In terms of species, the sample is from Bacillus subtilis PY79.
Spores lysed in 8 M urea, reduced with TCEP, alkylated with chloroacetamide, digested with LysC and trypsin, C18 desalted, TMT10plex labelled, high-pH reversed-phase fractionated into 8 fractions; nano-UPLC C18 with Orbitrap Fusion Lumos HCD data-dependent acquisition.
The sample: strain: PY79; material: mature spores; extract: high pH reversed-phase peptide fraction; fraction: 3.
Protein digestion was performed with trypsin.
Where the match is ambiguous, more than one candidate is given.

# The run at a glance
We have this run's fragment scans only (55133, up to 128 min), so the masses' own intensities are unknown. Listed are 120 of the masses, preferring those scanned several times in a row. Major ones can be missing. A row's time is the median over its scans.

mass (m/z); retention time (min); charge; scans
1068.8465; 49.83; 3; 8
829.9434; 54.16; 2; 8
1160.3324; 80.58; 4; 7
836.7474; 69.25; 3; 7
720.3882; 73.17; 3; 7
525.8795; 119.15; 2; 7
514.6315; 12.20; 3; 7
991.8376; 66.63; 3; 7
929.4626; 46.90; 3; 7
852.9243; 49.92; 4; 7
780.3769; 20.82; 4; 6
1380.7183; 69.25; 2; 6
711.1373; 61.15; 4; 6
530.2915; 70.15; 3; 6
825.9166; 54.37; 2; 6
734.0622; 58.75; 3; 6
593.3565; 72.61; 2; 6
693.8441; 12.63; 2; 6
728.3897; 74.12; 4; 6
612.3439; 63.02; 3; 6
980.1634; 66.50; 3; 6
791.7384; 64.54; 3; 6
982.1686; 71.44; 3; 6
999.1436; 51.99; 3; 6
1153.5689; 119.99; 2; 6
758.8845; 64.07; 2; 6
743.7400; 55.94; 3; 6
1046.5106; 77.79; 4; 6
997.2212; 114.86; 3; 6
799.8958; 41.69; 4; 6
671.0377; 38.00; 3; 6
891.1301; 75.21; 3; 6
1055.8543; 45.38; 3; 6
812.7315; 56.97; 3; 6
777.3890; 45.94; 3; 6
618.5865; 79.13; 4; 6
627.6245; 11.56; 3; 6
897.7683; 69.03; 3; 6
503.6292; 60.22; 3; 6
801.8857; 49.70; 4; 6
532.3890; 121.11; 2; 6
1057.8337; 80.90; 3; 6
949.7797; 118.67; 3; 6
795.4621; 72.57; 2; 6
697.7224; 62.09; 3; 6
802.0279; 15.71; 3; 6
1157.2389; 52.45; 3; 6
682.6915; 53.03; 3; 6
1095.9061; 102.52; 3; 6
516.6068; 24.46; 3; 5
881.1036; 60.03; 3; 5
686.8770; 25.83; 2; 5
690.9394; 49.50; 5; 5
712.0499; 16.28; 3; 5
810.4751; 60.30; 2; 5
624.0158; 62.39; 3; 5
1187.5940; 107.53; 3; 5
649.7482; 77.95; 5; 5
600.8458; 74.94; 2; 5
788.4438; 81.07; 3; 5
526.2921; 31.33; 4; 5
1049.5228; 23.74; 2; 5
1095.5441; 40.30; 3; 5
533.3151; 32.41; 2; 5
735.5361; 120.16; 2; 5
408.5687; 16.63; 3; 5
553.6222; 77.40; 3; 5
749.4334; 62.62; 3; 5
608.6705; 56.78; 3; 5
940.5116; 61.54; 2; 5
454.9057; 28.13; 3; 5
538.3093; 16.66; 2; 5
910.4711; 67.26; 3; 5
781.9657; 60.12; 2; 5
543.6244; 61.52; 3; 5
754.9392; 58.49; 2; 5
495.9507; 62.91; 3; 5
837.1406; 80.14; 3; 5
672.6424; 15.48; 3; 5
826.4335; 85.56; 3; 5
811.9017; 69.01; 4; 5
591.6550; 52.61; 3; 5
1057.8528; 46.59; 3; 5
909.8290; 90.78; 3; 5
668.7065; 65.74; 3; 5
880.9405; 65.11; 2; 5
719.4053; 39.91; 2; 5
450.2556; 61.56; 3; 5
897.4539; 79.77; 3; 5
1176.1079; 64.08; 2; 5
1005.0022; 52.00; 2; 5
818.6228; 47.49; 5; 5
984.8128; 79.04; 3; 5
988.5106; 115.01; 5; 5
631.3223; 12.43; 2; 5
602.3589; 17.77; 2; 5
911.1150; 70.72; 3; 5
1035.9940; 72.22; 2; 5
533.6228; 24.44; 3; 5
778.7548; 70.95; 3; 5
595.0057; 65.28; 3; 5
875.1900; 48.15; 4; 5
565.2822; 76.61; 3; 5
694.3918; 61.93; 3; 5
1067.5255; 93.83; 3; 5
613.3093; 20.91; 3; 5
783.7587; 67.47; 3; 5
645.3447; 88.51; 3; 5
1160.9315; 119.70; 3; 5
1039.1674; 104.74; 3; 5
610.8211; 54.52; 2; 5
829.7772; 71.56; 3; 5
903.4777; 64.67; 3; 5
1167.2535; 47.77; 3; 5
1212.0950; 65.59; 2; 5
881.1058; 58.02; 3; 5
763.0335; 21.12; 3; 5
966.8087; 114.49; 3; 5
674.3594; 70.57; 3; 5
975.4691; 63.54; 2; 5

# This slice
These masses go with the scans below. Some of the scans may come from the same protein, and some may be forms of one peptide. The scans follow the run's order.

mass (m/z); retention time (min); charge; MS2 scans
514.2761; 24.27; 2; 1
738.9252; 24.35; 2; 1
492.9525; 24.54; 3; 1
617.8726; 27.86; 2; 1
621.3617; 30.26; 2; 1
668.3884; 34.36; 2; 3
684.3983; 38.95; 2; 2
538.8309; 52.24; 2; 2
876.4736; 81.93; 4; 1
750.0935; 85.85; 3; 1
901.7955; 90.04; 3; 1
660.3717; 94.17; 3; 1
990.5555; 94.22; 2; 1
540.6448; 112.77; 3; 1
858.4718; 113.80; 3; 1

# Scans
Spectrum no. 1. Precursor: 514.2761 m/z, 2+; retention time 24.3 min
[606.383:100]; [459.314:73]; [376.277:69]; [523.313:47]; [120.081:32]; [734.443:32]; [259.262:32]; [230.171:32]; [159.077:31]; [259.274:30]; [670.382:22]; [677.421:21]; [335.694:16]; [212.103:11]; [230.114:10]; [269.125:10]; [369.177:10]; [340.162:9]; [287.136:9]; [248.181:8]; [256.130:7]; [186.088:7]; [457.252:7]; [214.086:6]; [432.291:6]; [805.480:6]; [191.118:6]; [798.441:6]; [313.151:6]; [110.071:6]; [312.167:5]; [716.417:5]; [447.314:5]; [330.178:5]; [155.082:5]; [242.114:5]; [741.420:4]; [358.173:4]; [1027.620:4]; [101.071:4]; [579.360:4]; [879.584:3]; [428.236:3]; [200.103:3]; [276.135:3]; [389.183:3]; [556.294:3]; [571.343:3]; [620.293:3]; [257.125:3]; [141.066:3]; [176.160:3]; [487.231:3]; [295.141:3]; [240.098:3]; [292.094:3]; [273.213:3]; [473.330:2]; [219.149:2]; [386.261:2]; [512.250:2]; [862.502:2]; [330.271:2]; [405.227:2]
Identified fragments:
  120.081 immonium F
  141.066 b2-18
  159.077 b2
  186.088 internal GAG
  200.103 internal AGA
  212.103 b3-18
  230.114 b3
  230.171 tag ion
  257.125 internal GAGA
  269.125 b4-18
  276.135 internal GAF
  287.136 b4
  330.178 a5
  340.162 b5-18
  358.173 b5
  376.277 y1
  459.314 y2-64
  487.231 b6-18
  523.313 y2
  606.383 y3-64
  670.382 y3
  677.421 y4-64
  734.443 y5-64
  741.420 y4
  798.441 y5
  805.480 y6-64
  862.502 y7-64
Peptide call: TGAGAFM[+15.9949]K[+229.1629]
How sure: very strong, 99%
From: Pyrimidine-nucleoside phosphorylase (pdp, P39142)

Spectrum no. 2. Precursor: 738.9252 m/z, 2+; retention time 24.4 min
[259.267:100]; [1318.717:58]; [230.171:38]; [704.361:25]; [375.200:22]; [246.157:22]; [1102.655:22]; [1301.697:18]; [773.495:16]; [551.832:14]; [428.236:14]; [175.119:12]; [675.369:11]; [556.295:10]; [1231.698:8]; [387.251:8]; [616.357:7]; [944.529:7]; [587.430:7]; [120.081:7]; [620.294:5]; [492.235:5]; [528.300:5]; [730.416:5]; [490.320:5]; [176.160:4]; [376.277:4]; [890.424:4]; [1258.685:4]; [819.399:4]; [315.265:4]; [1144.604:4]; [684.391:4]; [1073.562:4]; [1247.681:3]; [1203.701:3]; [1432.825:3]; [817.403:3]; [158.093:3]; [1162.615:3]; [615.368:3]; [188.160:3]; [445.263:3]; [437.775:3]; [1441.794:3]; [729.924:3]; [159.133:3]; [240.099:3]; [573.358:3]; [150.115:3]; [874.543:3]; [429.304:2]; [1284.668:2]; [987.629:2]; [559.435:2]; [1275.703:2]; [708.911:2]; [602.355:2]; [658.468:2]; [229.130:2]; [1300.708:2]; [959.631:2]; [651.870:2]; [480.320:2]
Identified fragments:
  158.093 y1-17
  175.119 y1
  229.130 y2-17
  230.171 tag ion
  246.157 y2
  375.200 y3
  437.775 b4^2
  551.832 b6^2
  559.435 a1
  587.430 b1
  616.357 b7^2
  651.870 b8^2
  658.468 b2
  704.361 y6
  729.924 p-18^2
  730.416 p-17^2
  773.495 b3
  874.543 b4
  890.424 y8
  959.631 a5
  987.629 b5
  1102.655 b6
  1203.701 a7
  1231.698 b7
Peptide call: [+229.1629]-K[+229.1629]ADTLDEAR
How sure: very strong, 99%
From: Pyrimidine-nucleoside phosphorylase (pdp, P39142)

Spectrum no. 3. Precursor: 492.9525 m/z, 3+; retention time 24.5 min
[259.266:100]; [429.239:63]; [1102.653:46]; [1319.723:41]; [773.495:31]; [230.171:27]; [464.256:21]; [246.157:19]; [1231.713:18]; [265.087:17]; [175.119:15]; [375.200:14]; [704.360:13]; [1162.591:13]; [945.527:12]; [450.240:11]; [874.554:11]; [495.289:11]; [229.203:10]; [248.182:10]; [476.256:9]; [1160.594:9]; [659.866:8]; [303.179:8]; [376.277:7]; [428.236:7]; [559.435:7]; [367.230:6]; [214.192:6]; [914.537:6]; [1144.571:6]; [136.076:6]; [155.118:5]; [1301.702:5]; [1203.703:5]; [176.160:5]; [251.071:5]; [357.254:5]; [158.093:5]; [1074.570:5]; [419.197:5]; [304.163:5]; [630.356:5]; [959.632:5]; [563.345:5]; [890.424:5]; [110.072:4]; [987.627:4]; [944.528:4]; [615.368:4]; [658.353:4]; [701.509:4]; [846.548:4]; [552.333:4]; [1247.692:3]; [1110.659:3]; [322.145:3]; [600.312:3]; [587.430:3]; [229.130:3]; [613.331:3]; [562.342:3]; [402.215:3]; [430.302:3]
Same neutral mass as scan 2, in a different charge state and at about the same time. Recurring here: that scan's b3, b5, b6, y1, y2, y3, y6 and y8.
Identified fragments:
  158.093 y1-17
  175.119 y1
  229.130 y2-17
  230.171 tag ion
  246.157 y2
  375.200 y3
  559.435 a1
  587.430 b1
  704.360 y6
  773.495 b3
  890.424 y8
  959.632 a5
  987.627 b5
  1102.653 b6
Peptide call: [+229.1629]-K[+229.1629]ADTLDEAR
How sure: very strong, 99%
From: Pyrimidine-nucleoside phosphorylase (pdp, P39142)

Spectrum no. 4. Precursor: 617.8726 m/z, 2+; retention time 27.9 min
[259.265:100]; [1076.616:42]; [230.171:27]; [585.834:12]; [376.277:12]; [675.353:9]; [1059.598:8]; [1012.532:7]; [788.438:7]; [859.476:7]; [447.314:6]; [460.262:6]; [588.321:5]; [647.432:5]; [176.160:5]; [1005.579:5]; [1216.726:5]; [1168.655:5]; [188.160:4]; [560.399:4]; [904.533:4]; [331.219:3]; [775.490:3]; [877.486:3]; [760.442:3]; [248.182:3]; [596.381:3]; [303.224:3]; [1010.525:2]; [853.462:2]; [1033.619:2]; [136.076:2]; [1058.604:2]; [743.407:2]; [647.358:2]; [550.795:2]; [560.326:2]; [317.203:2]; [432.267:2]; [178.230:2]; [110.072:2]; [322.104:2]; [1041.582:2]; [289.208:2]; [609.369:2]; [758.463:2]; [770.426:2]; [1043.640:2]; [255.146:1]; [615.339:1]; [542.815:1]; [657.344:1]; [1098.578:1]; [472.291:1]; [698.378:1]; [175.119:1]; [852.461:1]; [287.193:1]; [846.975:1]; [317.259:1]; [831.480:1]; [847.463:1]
Identified fragments:
  230.171 tag ion
  303.224 a1
  331.219 b1
  376.277 y1
  432.267 a2
  447.314 y2
  460.262 b2
  560.326 a3
  560.399 y3
  588.321 b3
  609.369 p-17^2
  647.358 a4
  647.432 y4
  657.344 b4-18
  675.353 b4
  758.463 y5-17
  760.442 a5
  770.426 b5-18
  775.490 y5
  788.438 b5
  831.480 a6
  859.476 b6
  904.533 y6
Peptide call: [+229.1629]-TEQSLAK[+229.1629]
How sure: very strong, 99%
From: RsbR positive regulator of sigma-B (B4122_2372, A0AAP1DYF3)

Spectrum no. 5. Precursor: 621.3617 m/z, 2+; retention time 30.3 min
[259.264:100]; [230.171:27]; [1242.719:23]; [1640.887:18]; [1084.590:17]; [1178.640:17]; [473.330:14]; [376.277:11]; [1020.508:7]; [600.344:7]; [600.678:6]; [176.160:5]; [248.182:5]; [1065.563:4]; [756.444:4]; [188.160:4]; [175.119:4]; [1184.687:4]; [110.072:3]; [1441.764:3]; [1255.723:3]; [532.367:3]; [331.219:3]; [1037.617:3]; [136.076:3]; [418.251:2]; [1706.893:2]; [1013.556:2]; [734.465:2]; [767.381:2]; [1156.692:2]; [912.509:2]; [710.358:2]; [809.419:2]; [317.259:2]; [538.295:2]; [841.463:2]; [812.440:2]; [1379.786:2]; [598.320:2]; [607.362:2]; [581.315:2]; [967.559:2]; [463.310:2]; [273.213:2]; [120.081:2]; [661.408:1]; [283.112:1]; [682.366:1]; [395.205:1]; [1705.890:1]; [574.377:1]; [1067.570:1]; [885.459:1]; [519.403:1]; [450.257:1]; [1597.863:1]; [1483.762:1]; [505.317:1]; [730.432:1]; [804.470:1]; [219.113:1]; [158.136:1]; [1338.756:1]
Identified fragments:
  136.076 immonium Y
  230.171 tag ion
  331.219 b1
  376.277 y1
  418.251 b2
  532.367 y3
  581.315 b3
  661.408 y4
  682.366 a4
  710.358 b4
  767.381 b5
Peptide call: [+229.1629]-TSYEGVK[+229.1629]
How sure: strong, 90%
From: Uncharacterized protein YwlB (ywlB, P39152)

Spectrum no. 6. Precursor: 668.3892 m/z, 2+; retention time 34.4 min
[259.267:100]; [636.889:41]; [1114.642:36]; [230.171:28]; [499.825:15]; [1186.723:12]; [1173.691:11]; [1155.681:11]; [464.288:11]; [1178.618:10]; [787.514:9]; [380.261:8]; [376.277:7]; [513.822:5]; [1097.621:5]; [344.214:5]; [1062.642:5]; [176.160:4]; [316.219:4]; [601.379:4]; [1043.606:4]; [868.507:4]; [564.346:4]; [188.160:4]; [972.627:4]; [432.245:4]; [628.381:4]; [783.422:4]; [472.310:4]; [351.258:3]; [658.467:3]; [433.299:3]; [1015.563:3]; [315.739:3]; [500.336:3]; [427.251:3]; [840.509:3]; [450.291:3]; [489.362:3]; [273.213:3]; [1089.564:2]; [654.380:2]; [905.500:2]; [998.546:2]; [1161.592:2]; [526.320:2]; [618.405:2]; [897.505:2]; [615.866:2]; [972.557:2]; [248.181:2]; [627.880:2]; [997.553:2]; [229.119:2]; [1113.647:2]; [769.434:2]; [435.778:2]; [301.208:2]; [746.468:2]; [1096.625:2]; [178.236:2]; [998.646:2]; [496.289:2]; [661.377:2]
Identified fragments:
  230.171 tag ion
  316.219 a1
  344.214 b1
  376.277 y1
  427.251 b2-64
  489.362 y2
  526.320 b3-64
  601.379 y3-17
  618.405 y3
  654.380 b4-64
  746.468 y4
  783.422 b5-64
Peptide call: [+229.1629]-NM[+15.9949]VQELK[+229.1629]
How sure: strong, 90%
From: Septum site-determining protein MinD (minD, Q01464)

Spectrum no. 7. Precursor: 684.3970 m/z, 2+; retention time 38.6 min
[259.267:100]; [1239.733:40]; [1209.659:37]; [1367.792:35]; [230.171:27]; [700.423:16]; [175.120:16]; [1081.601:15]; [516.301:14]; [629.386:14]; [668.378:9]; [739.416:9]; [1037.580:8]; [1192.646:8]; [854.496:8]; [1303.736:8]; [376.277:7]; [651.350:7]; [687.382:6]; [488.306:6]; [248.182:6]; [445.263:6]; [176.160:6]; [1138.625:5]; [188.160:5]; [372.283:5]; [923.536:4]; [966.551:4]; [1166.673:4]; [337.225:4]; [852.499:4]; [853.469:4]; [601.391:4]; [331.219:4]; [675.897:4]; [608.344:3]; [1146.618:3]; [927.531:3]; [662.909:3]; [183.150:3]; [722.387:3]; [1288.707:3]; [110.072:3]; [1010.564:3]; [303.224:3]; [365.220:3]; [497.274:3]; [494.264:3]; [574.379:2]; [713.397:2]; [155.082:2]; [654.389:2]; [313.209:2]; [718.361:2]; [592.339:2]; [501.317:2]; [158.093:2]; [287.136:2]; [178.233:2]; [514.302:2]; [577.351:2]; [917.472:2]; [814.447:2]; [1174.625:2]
Identified fragments:
  158.093 y1-17
  175.120 y1
  230.171 tag ion
  287.136 y2-17
  303.224 a1
  331.219 b1
  365.220 internal PGPI
  445.263 b2
  488.306 a3
  494.264 internal PGPIE
  497.274 y4-17
  514.302 y4
  516.301 b3
  601.391 a4
  629.386 b4
  651.350 y6-17
  668.378 y6
  700.423 b5
  722.387 y7-17
  739.416 y7
  852.499 y8
  854.496 b7
  923.536 y9
  1037.580 y10
  1367.792 p
Peptide call: [+229.1629]-TNAIAPGPIER
How sure: very strong, 99%
From: Probable 2,4-dienoyl-CoA reductase [(2E)-enoyl-CoA-producing] (fadH, O34717)

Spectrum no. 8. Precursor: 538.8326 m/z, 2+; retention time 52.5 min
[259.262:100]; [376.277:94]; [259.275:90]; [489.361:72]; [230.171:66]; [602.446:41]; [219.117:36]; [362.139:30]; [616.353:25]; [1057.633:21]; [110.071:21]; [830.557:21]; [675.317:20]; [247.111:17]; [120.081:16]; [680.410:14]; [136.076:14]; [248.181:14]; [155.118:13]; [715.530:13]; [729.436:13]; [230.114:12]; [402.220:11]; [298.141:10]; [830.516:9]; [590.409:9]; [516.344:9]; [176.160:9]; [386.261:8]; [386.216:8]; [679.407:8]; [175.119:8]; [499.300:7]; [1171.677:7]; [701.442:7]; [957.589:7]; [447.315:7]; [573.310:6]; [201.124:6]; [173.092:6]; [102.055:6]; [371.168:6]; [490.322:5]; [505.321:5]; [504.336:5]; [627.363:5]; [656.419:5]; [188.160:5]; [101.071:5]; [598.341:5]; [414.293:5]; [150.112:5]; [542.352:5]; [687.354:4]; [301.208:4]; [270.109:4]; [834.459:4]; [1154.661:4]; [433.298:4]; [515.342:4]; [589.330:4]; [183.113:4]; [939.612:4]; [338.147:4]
Identified fragments:
  183.113 b2-64
  219.117 a2
  230.171 tag ion
  247.111 b2
  298.141 b3-64
  362.139 b3
  376.277 y1
  489.361 y2
  602.446 y3
  715.530 y4
  830.557 y5
Peptide call: M[+15.9949]VDIIIK[+229.1629]
How sure: very strong, 99%
From: Pyrimidine-nucleoside phosphorylase (pdp, P39142)

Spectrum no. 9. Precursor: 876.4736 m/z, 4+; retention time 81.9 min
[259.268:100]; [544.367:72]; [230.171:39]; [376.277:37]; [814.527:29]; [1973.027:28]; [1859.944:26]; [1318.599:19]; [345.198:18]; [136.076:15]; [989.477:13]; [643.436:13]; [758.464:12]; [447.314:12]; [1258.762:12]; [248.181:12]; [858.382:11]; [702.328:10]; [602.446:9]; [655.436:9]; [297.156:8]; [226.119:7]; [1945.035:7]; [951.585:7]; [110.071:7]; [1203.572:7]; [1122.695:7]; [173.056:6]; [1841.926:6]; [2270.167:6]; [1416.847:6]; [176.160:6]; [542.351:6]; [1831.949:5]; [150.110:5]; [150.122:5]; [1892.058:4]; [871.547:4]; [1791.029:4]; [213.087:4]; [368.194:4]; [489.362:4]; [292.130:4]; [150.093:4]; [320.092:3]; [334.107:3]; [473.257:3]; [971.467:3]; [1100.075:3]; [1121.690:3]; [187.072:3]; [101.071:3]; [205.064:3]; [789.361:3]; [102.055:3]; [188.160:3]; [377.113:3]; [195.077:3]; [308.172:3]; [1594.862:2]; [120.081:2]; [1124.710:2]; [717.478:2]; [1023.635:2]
Identified fragments:
  101.071 immonium Q
  136.076 immonium Y
  173.056 internal GD
  213.087 internal DP
  226.119 internal PQ
  230.171 tag ion
  292.130 internal YQ
  297.156 internal PQA
  345.198 b1
  368.194 internal PQAA
  376.277 y1
  447.314 y2
  473.257 b2
  542.351 internal PSK[+229.1629]
  544.367 y3
  643.436 y4
  655.436 internal PSK[+229.1629]L
  702.328 b5
  758.464 y5
  789.361 b6
  858.382 b7-18
  871.547 y6
  971.467 b8-18
  989.477 b8
  1203.572 b10
  1318.599 b11
  1831.949 a14
  1841.926 b14-18
  1859.944 b14
  1945.035 a15
  1973.027 b15
Peptide call: [+229.1629]-N[+0.9840]QGGDSSIVDDPSK[+229.1629]LPQAAYQIDVPAK[+229.1629] isolated at M+1
How sure: moderate, 80%
Lower-ranked matches: [+229.1629]-N[+0.9840]QGGDSSIVDDPSK[+229.1629]LPQ[+0.9840]AAYQIDVPAK[+229.1629] - very weak, 5%
From: Pyrimidine-nucleoside phosphorylase (pdp, P39142)

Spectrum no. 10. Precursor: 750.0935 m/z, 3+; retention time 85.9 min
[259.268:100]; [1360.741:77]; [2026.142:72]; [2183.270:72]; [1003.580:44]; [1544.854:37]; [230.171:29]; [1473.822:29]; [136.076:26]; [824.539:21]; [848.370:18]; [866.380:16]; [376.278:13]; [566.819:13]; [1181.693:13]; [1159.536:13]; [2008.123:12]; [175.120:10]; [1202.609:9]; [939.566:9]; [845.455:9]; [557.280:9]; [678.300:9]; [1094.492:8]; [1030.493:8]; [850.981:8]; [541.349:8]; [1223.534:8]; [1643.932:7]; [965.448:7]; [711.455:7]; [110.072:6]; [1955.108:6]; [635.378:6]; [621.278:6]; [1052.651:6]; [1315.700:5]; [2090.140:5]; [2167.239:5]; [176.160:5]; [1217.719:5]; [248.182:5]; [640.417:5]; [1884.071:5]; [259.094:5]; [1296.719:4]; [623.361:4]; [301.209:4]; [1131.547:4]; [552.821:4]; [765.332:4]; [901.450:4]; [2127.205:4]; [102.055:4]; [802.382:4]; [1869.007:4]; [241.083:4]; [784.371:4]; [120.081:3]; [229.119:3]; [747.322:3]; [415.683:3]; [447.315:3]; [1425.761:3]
Identified fragments:
  102.055 immonium E
  175.120 y1
  230.171 tag ion
  301.209 b1
  541.349 y5-64
  566.819 b6^2
  623.361 b7^2
  640.417 y6-64
  711.455 y7-64
  824.539 y8-64
  850.981 b12^2
  939.566 y9-64
  1003.580 b5
  1052.651 y10-64
  1181.693 y11-64
  1296.719 y12-64
  1360.741 b8
  1425.761 y13-64
  1473.822 b9
  1544.854 b10
  1643.932 b11
  1884.071 y15-64
Peptide call: [+229.1629]-ATK[+229.1629]EDEIDLAVGIM[+15.9949]LR
How sure: very strong, 99%
From: Pyrimidine-nucleoside phosphorylase (pdp, P39142)

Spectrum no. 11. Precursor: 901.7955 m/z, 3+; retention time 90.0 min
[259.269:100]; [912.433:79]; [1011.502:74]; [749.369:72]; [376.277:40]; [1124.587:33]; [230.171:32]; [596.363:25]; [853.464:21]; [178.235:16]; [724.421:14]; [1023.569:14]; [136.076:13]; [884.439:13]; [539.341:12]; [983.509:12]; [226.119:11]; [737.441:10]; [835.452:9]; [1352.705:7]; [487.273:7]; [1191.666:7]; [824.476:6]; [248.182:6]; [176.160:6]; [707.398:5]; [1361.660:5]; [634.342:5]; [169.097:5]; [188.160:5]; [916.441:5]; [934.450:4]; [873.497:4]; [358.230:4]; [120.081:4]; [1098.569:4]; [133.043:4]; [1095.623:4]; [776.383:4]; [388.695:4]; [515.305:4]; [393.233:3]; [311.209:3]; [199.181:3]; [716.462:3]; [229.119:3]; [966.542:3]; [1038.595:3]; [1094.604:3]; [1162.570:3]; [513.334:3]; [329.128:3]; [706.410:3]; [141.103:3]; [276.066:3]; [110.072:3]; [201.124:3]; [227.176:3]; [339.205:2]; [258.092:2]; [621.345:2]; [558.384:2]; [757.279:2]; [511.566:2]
Identified fragments:
  120.081 immonium F
  133.043 immonium C(cam)
  136.076 immonium Y
  141.103 internal PA-28
  169.097 internal PA
  199.181 internal II-28
  201.124 internal ID-28
  226.119 internal PAG
  227.176 internal II
  229.119 internal ID
  230.171 tag ion
  258.092 internal C[+57.0215]P
  276.066 internal DC[+57.0215]
  329.128 internal C[+57.0215]PA
  339.205 internal PAGI
  358.230 b1
  376.277 y1
  487.273 b2
  539.341 y2
  596.363 y3
  634.342 b3
  706.410 y4-18
  707.398 y4-17
  724.421 y4
  749.369 b4
  835.452 y5-18
  853.464 y5
  884.439 a5
  912.433 b5
  966.542 y6
  983.509 a6
  1011.502 b6
  1023.569 y7
  1094.604 y8
  1124.587 b7
  1191.666 y9
  1352.705 b9
Peptide call: [+229.1629]-QEFDYVIIDC[+57.0215]PAGIEQGYK[+229.1629]
How sure: very strong, 99%
From: Septum site-determining protein MinD (minD, Q01464)

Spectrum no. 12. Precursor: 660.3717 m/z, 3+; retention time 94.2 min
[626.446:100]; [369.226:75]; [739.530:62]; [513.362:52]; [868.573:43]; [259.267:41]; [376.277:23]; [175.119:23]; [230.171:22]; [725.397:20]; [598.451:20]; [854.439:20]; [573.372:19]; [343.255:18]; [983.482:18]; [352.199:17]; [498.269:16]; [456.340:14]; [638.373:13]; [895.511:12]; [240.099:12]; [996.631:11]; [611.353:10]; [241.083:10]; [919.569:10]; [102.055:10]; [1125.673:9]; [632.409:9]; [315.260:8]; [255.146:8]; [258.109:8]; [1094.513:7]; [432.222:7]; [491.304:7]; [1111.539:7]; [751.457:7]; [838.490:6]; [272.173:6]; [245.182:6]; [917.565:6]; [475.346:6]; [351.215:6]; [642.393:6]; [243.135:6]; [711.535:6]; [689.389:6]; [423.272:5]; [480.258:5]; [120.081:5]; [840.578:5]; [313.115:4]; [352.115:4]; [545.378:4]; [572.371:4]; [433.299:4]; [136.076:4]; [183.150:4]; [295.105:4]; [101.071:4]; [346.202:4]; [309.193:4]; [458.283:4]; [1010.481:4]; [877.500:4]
Identified fragments:
  101.071 immonium Q
  102.055 immonium E
  175.119 y1
  230.171 tag ion
  240.099 internal EQ-18
  243.135 internal LE
  255.146 y2-17
  258.109 internal EQ
  272.173 y2
  315.260 a1
  343.255 b1
  351.215 y3-18
  352.199 y3-17
  369.226 y3
  456.340 b2
  480.258 y4-18
  498.269 y4
  513.362 b3
  598.451 a4
  611.353 y5
  626.446 b4
  711.535 a5
  725.397 y6
  739.530 b5
  840.578 a6
  854.439 y7
  868.573 b6
  983.482 y8
  996.631 b7
  1094.513 y9-17
  1111.539 y9
  1125.673 b8
Peptide call: [+229.1629]-IIGLLEQEENIEPPR
How sure: very strong, 99%
From: Septum site-determining protein MinD (minD, Q01464)

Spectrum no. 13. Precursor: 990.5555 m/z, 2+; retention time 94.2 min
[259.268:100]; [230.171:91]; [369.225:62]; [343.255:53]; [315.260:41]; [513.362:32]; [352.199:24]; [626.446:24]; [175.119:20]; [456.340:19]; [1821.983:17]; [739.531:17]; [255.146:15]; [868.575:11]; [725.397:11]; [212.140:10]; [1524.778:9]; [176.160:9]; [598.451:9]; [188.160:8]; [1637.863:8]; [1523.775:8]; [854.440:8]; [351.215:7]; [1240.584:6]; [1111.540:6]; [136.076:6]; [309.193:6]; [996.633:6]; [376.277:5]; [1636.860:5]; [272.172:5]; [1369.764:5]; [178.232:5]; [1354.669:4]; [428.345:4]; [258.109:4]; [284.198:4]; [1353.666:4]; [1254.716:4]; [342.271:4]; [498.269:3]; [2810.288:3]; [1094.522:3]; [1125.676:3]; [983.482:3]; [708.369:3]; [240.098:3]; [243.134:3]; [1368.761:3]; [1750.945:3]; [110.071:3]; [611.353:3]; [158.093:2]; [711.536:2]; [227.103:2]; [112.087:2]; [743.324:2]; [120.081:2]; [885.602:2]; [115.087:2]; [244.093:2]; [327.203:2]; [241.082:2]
Identified fragments:
  112.087 immonium R-17
  158.093 y1-17
  175.119 y1
  227.103 internal EP
  230.171 tag ion
  240.098 internal EQ-18
  243.134 internal LE
  244.093 internal EN
  255.146 y2-17
  258.109 internal EQ
  272.172 y2
  284.198 internal IGL
  315.260 a1
  343.255 b1
  351.215 y3-18
  352.199 y3-17
  369.225 y3
  428.345 a2
  456.340 b2
  498.269 y4
  513.362 b3
  598.451 a4
  611.353 y5
  626.446 b4
  708.369 y6-17
  711.536 a5
  725.397 y6
  739.531 b5
  854.440 y7
  868.575 b6
  983.482 y8
  996.633 b7
  1094.522 y9-17
  1111.540 y9
  1125.676 b8
  1240.584 y10
  1254.716 b9
  1353.666 y11
  1354.669 y11+i
  1368.761 b10
  1369.764 b10+i
  1523.775 y13
  1524.778 y13+i
  1636.860 y14
  1637.863 y14+i
Peptide call: [+229.1629]-IIGLLEQEENIEPPR isolated at M+1
How sure: very strong, 99%
From: Septum site-determining protein MinD (minD, Q01464)

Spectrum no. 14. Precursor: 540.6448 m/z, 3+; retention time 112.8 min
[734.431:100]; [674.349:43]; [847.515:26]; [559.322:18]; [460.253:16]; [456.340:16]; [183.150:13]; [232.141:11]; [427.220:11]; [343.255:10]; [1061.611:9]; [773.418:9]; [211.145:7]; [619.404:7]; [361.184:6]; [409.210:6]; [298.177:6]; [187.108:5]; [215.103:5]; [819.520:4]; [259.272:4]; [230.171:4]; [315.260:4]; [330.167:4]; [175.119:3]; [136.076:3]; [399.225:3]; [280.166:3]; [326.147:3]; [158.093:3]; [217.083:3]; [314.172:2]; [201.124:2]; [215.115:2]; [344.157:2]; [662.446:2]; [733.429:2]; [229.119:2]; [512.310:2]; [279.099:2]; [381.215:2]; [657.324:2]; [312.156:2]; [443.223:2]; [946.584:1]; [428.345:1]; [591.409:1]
Identified fragments:
  136.076 immonium Y
  158.093 y1-17
  175.119 y1
  187.108 internal VD-28
  201.124 internal DL-28
  215.103 internal VD
  215.115 y2-17
  229.119 internal DL
  230.171 tag ion
  232.141 y2
  279.099 internal YD
  280.166 y5^2
  314.172 internal VDV
  315.260 a1
  343.255 b1
  344.157 y3-17
  361.184 y3
  428.345 a2
  443.223 y4-17
  456.340 b2
  460.253 y4
  559.322 y5
  591.409 a3
  619.404 b3
  657.324 y6-17
  674.349 y6
  734.431 b4
  773.418 y7
  819.520 a5
  847.515 b5
  946.584 b6
  1061.611 b7
Peptide call: [+229.1629]-IIYDLVDVVEGR
How sure: very strong, 99%
From: Septum site-determining protein MinD (minD, Q01464)

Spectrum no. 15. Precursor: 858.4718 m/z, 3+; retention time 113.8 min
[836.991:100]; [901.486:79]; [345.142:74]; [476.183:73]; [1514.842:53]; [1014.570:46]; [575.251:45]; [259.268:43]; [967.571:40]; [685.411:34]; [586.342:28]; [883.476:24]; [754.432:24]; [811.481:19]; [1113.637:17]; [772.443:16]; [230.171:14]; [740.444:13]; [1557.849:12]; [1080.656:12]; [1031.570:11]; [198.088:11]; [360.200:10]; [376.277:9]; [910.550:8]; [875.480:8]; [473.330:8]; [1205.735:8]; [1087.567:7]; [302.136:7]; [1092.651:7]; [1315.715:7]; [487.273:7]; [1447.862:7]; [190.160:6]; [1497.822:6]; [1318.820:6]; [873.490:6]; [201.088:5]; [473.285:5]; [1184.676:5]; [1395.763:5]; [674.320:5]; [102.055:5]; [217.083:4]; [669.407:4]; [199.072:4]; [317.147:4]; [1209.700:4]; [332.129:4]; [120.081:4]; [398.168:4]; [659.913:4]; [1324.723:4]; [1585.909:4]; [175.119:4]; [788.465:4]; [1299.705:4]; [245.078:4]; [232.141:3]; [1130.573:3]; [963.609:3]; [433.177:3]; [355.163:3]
Identified fragments:
  102.055 immonium E
  175.119 y1
  230.171 tag ion
  232.141 y2
  360.200 y4
  473.285 y5
  487.273 b3
  586.342 b4
  669.407 y7-64
  685.411 b5
  740.444 y8-64
  754.432 b6-18
  772.443 b6
  811.481 y9-64
  873.490 a7
  875.480 y9
  883.476 b7-18
  901.486 b7
  910.550 y10-64
  967.571 y11-64
  1014.570 b8
  1031.570 y11
  1080.656 y12-64
  1113.637 b9
  1184.676 b10
  1209.700 y13-64
  1299.705 b11
  1324.723 y14-64
  1395.763 y15-64
Peptide call: [+229.1629]-EAGVVSEIVADEIGVAAM[+15.9949]LLGAGR isolated at M+1
How sure: very strong, 99%
From: Pyrimidine-nucleoside phosphorylase (pdp, P39142)

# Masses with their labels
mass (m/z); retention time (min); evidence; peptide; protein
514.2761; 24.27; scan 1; TGAGAFM[+15.9949]K[+229.1629]; pdp
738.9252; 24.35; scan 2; [+229.1629]-K[+229.1629]ADTLDEAR; pdp
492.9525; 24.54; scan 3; [+229.1629]-K[+229.1629]ADTLDEAR; pdp
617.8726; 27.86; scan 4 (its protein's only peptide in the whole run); [+229.1629]-TEQSLAK[+229.1629]; RsbR positive regulator of sigma-B (A0AAP1DYF3) (rests on one peptide)
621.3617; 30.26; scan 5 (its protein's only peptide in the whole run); [+229.1629]-TSYEGVK[+229.1629]; ywlB (rests on one peptide)
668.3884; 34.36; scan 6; [+229.1629]-NM[+15.9949]VQELK[+229.1629]; minD
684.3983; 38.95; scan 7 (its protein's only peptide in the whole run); [+229.1629]-TNAIAPGPIER; fadH (rests on one peptide)
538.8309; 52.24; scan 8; M[+15.9949]VDIIIK[+229.1629]; pdp
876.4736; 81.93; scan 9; [+229.1629]-N[+0.9840]QGGDSSIVDDPSK[+229.1629]LPQAAYQIDVPAK[+229.1629] isolated at M+1 (uncertain); pdp
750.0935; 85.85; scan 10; [+229.1629]-ATK[+229.1629]EDEIDLAVGIM[+15.9949]LR; pdp
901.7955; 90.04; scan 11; [+229.1629]-QEFDYVIIDC[+57.0215]PAGIEQGYK[+229.1629]; minD
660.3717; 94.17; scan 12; [+229.1629]-IIGLLEQEENIEPPR; minD
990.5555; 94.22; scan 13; [+229.1629]-IIGLLEQEENIEPPR isolated at M+1; minD
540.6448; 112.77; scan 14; [+229.1629]-IIYDLVDVVEGR; minD
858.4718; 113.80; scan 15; [+229.1629]-EAGVVSEIVADEIGVAAM[+15.9949]LLGAGR isolated at M+1; pdp

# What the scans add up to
- Scans 1, 2, 3, 8, 9, 10 and 15: 6 peptides of Pyrimidine-nucleoside phosphorylase (pdp, P39142). These scans cover residues 3-9, 202-209, 285-293 and 315-381 of its 433 residues.
- Scans 6, 11, 12, 13 and 14: 4 peptides of Septum site-determining protein MinD (minD, Q01464). These scans cover residues 56-67, 105-130 and 156-170 of its 268 residues.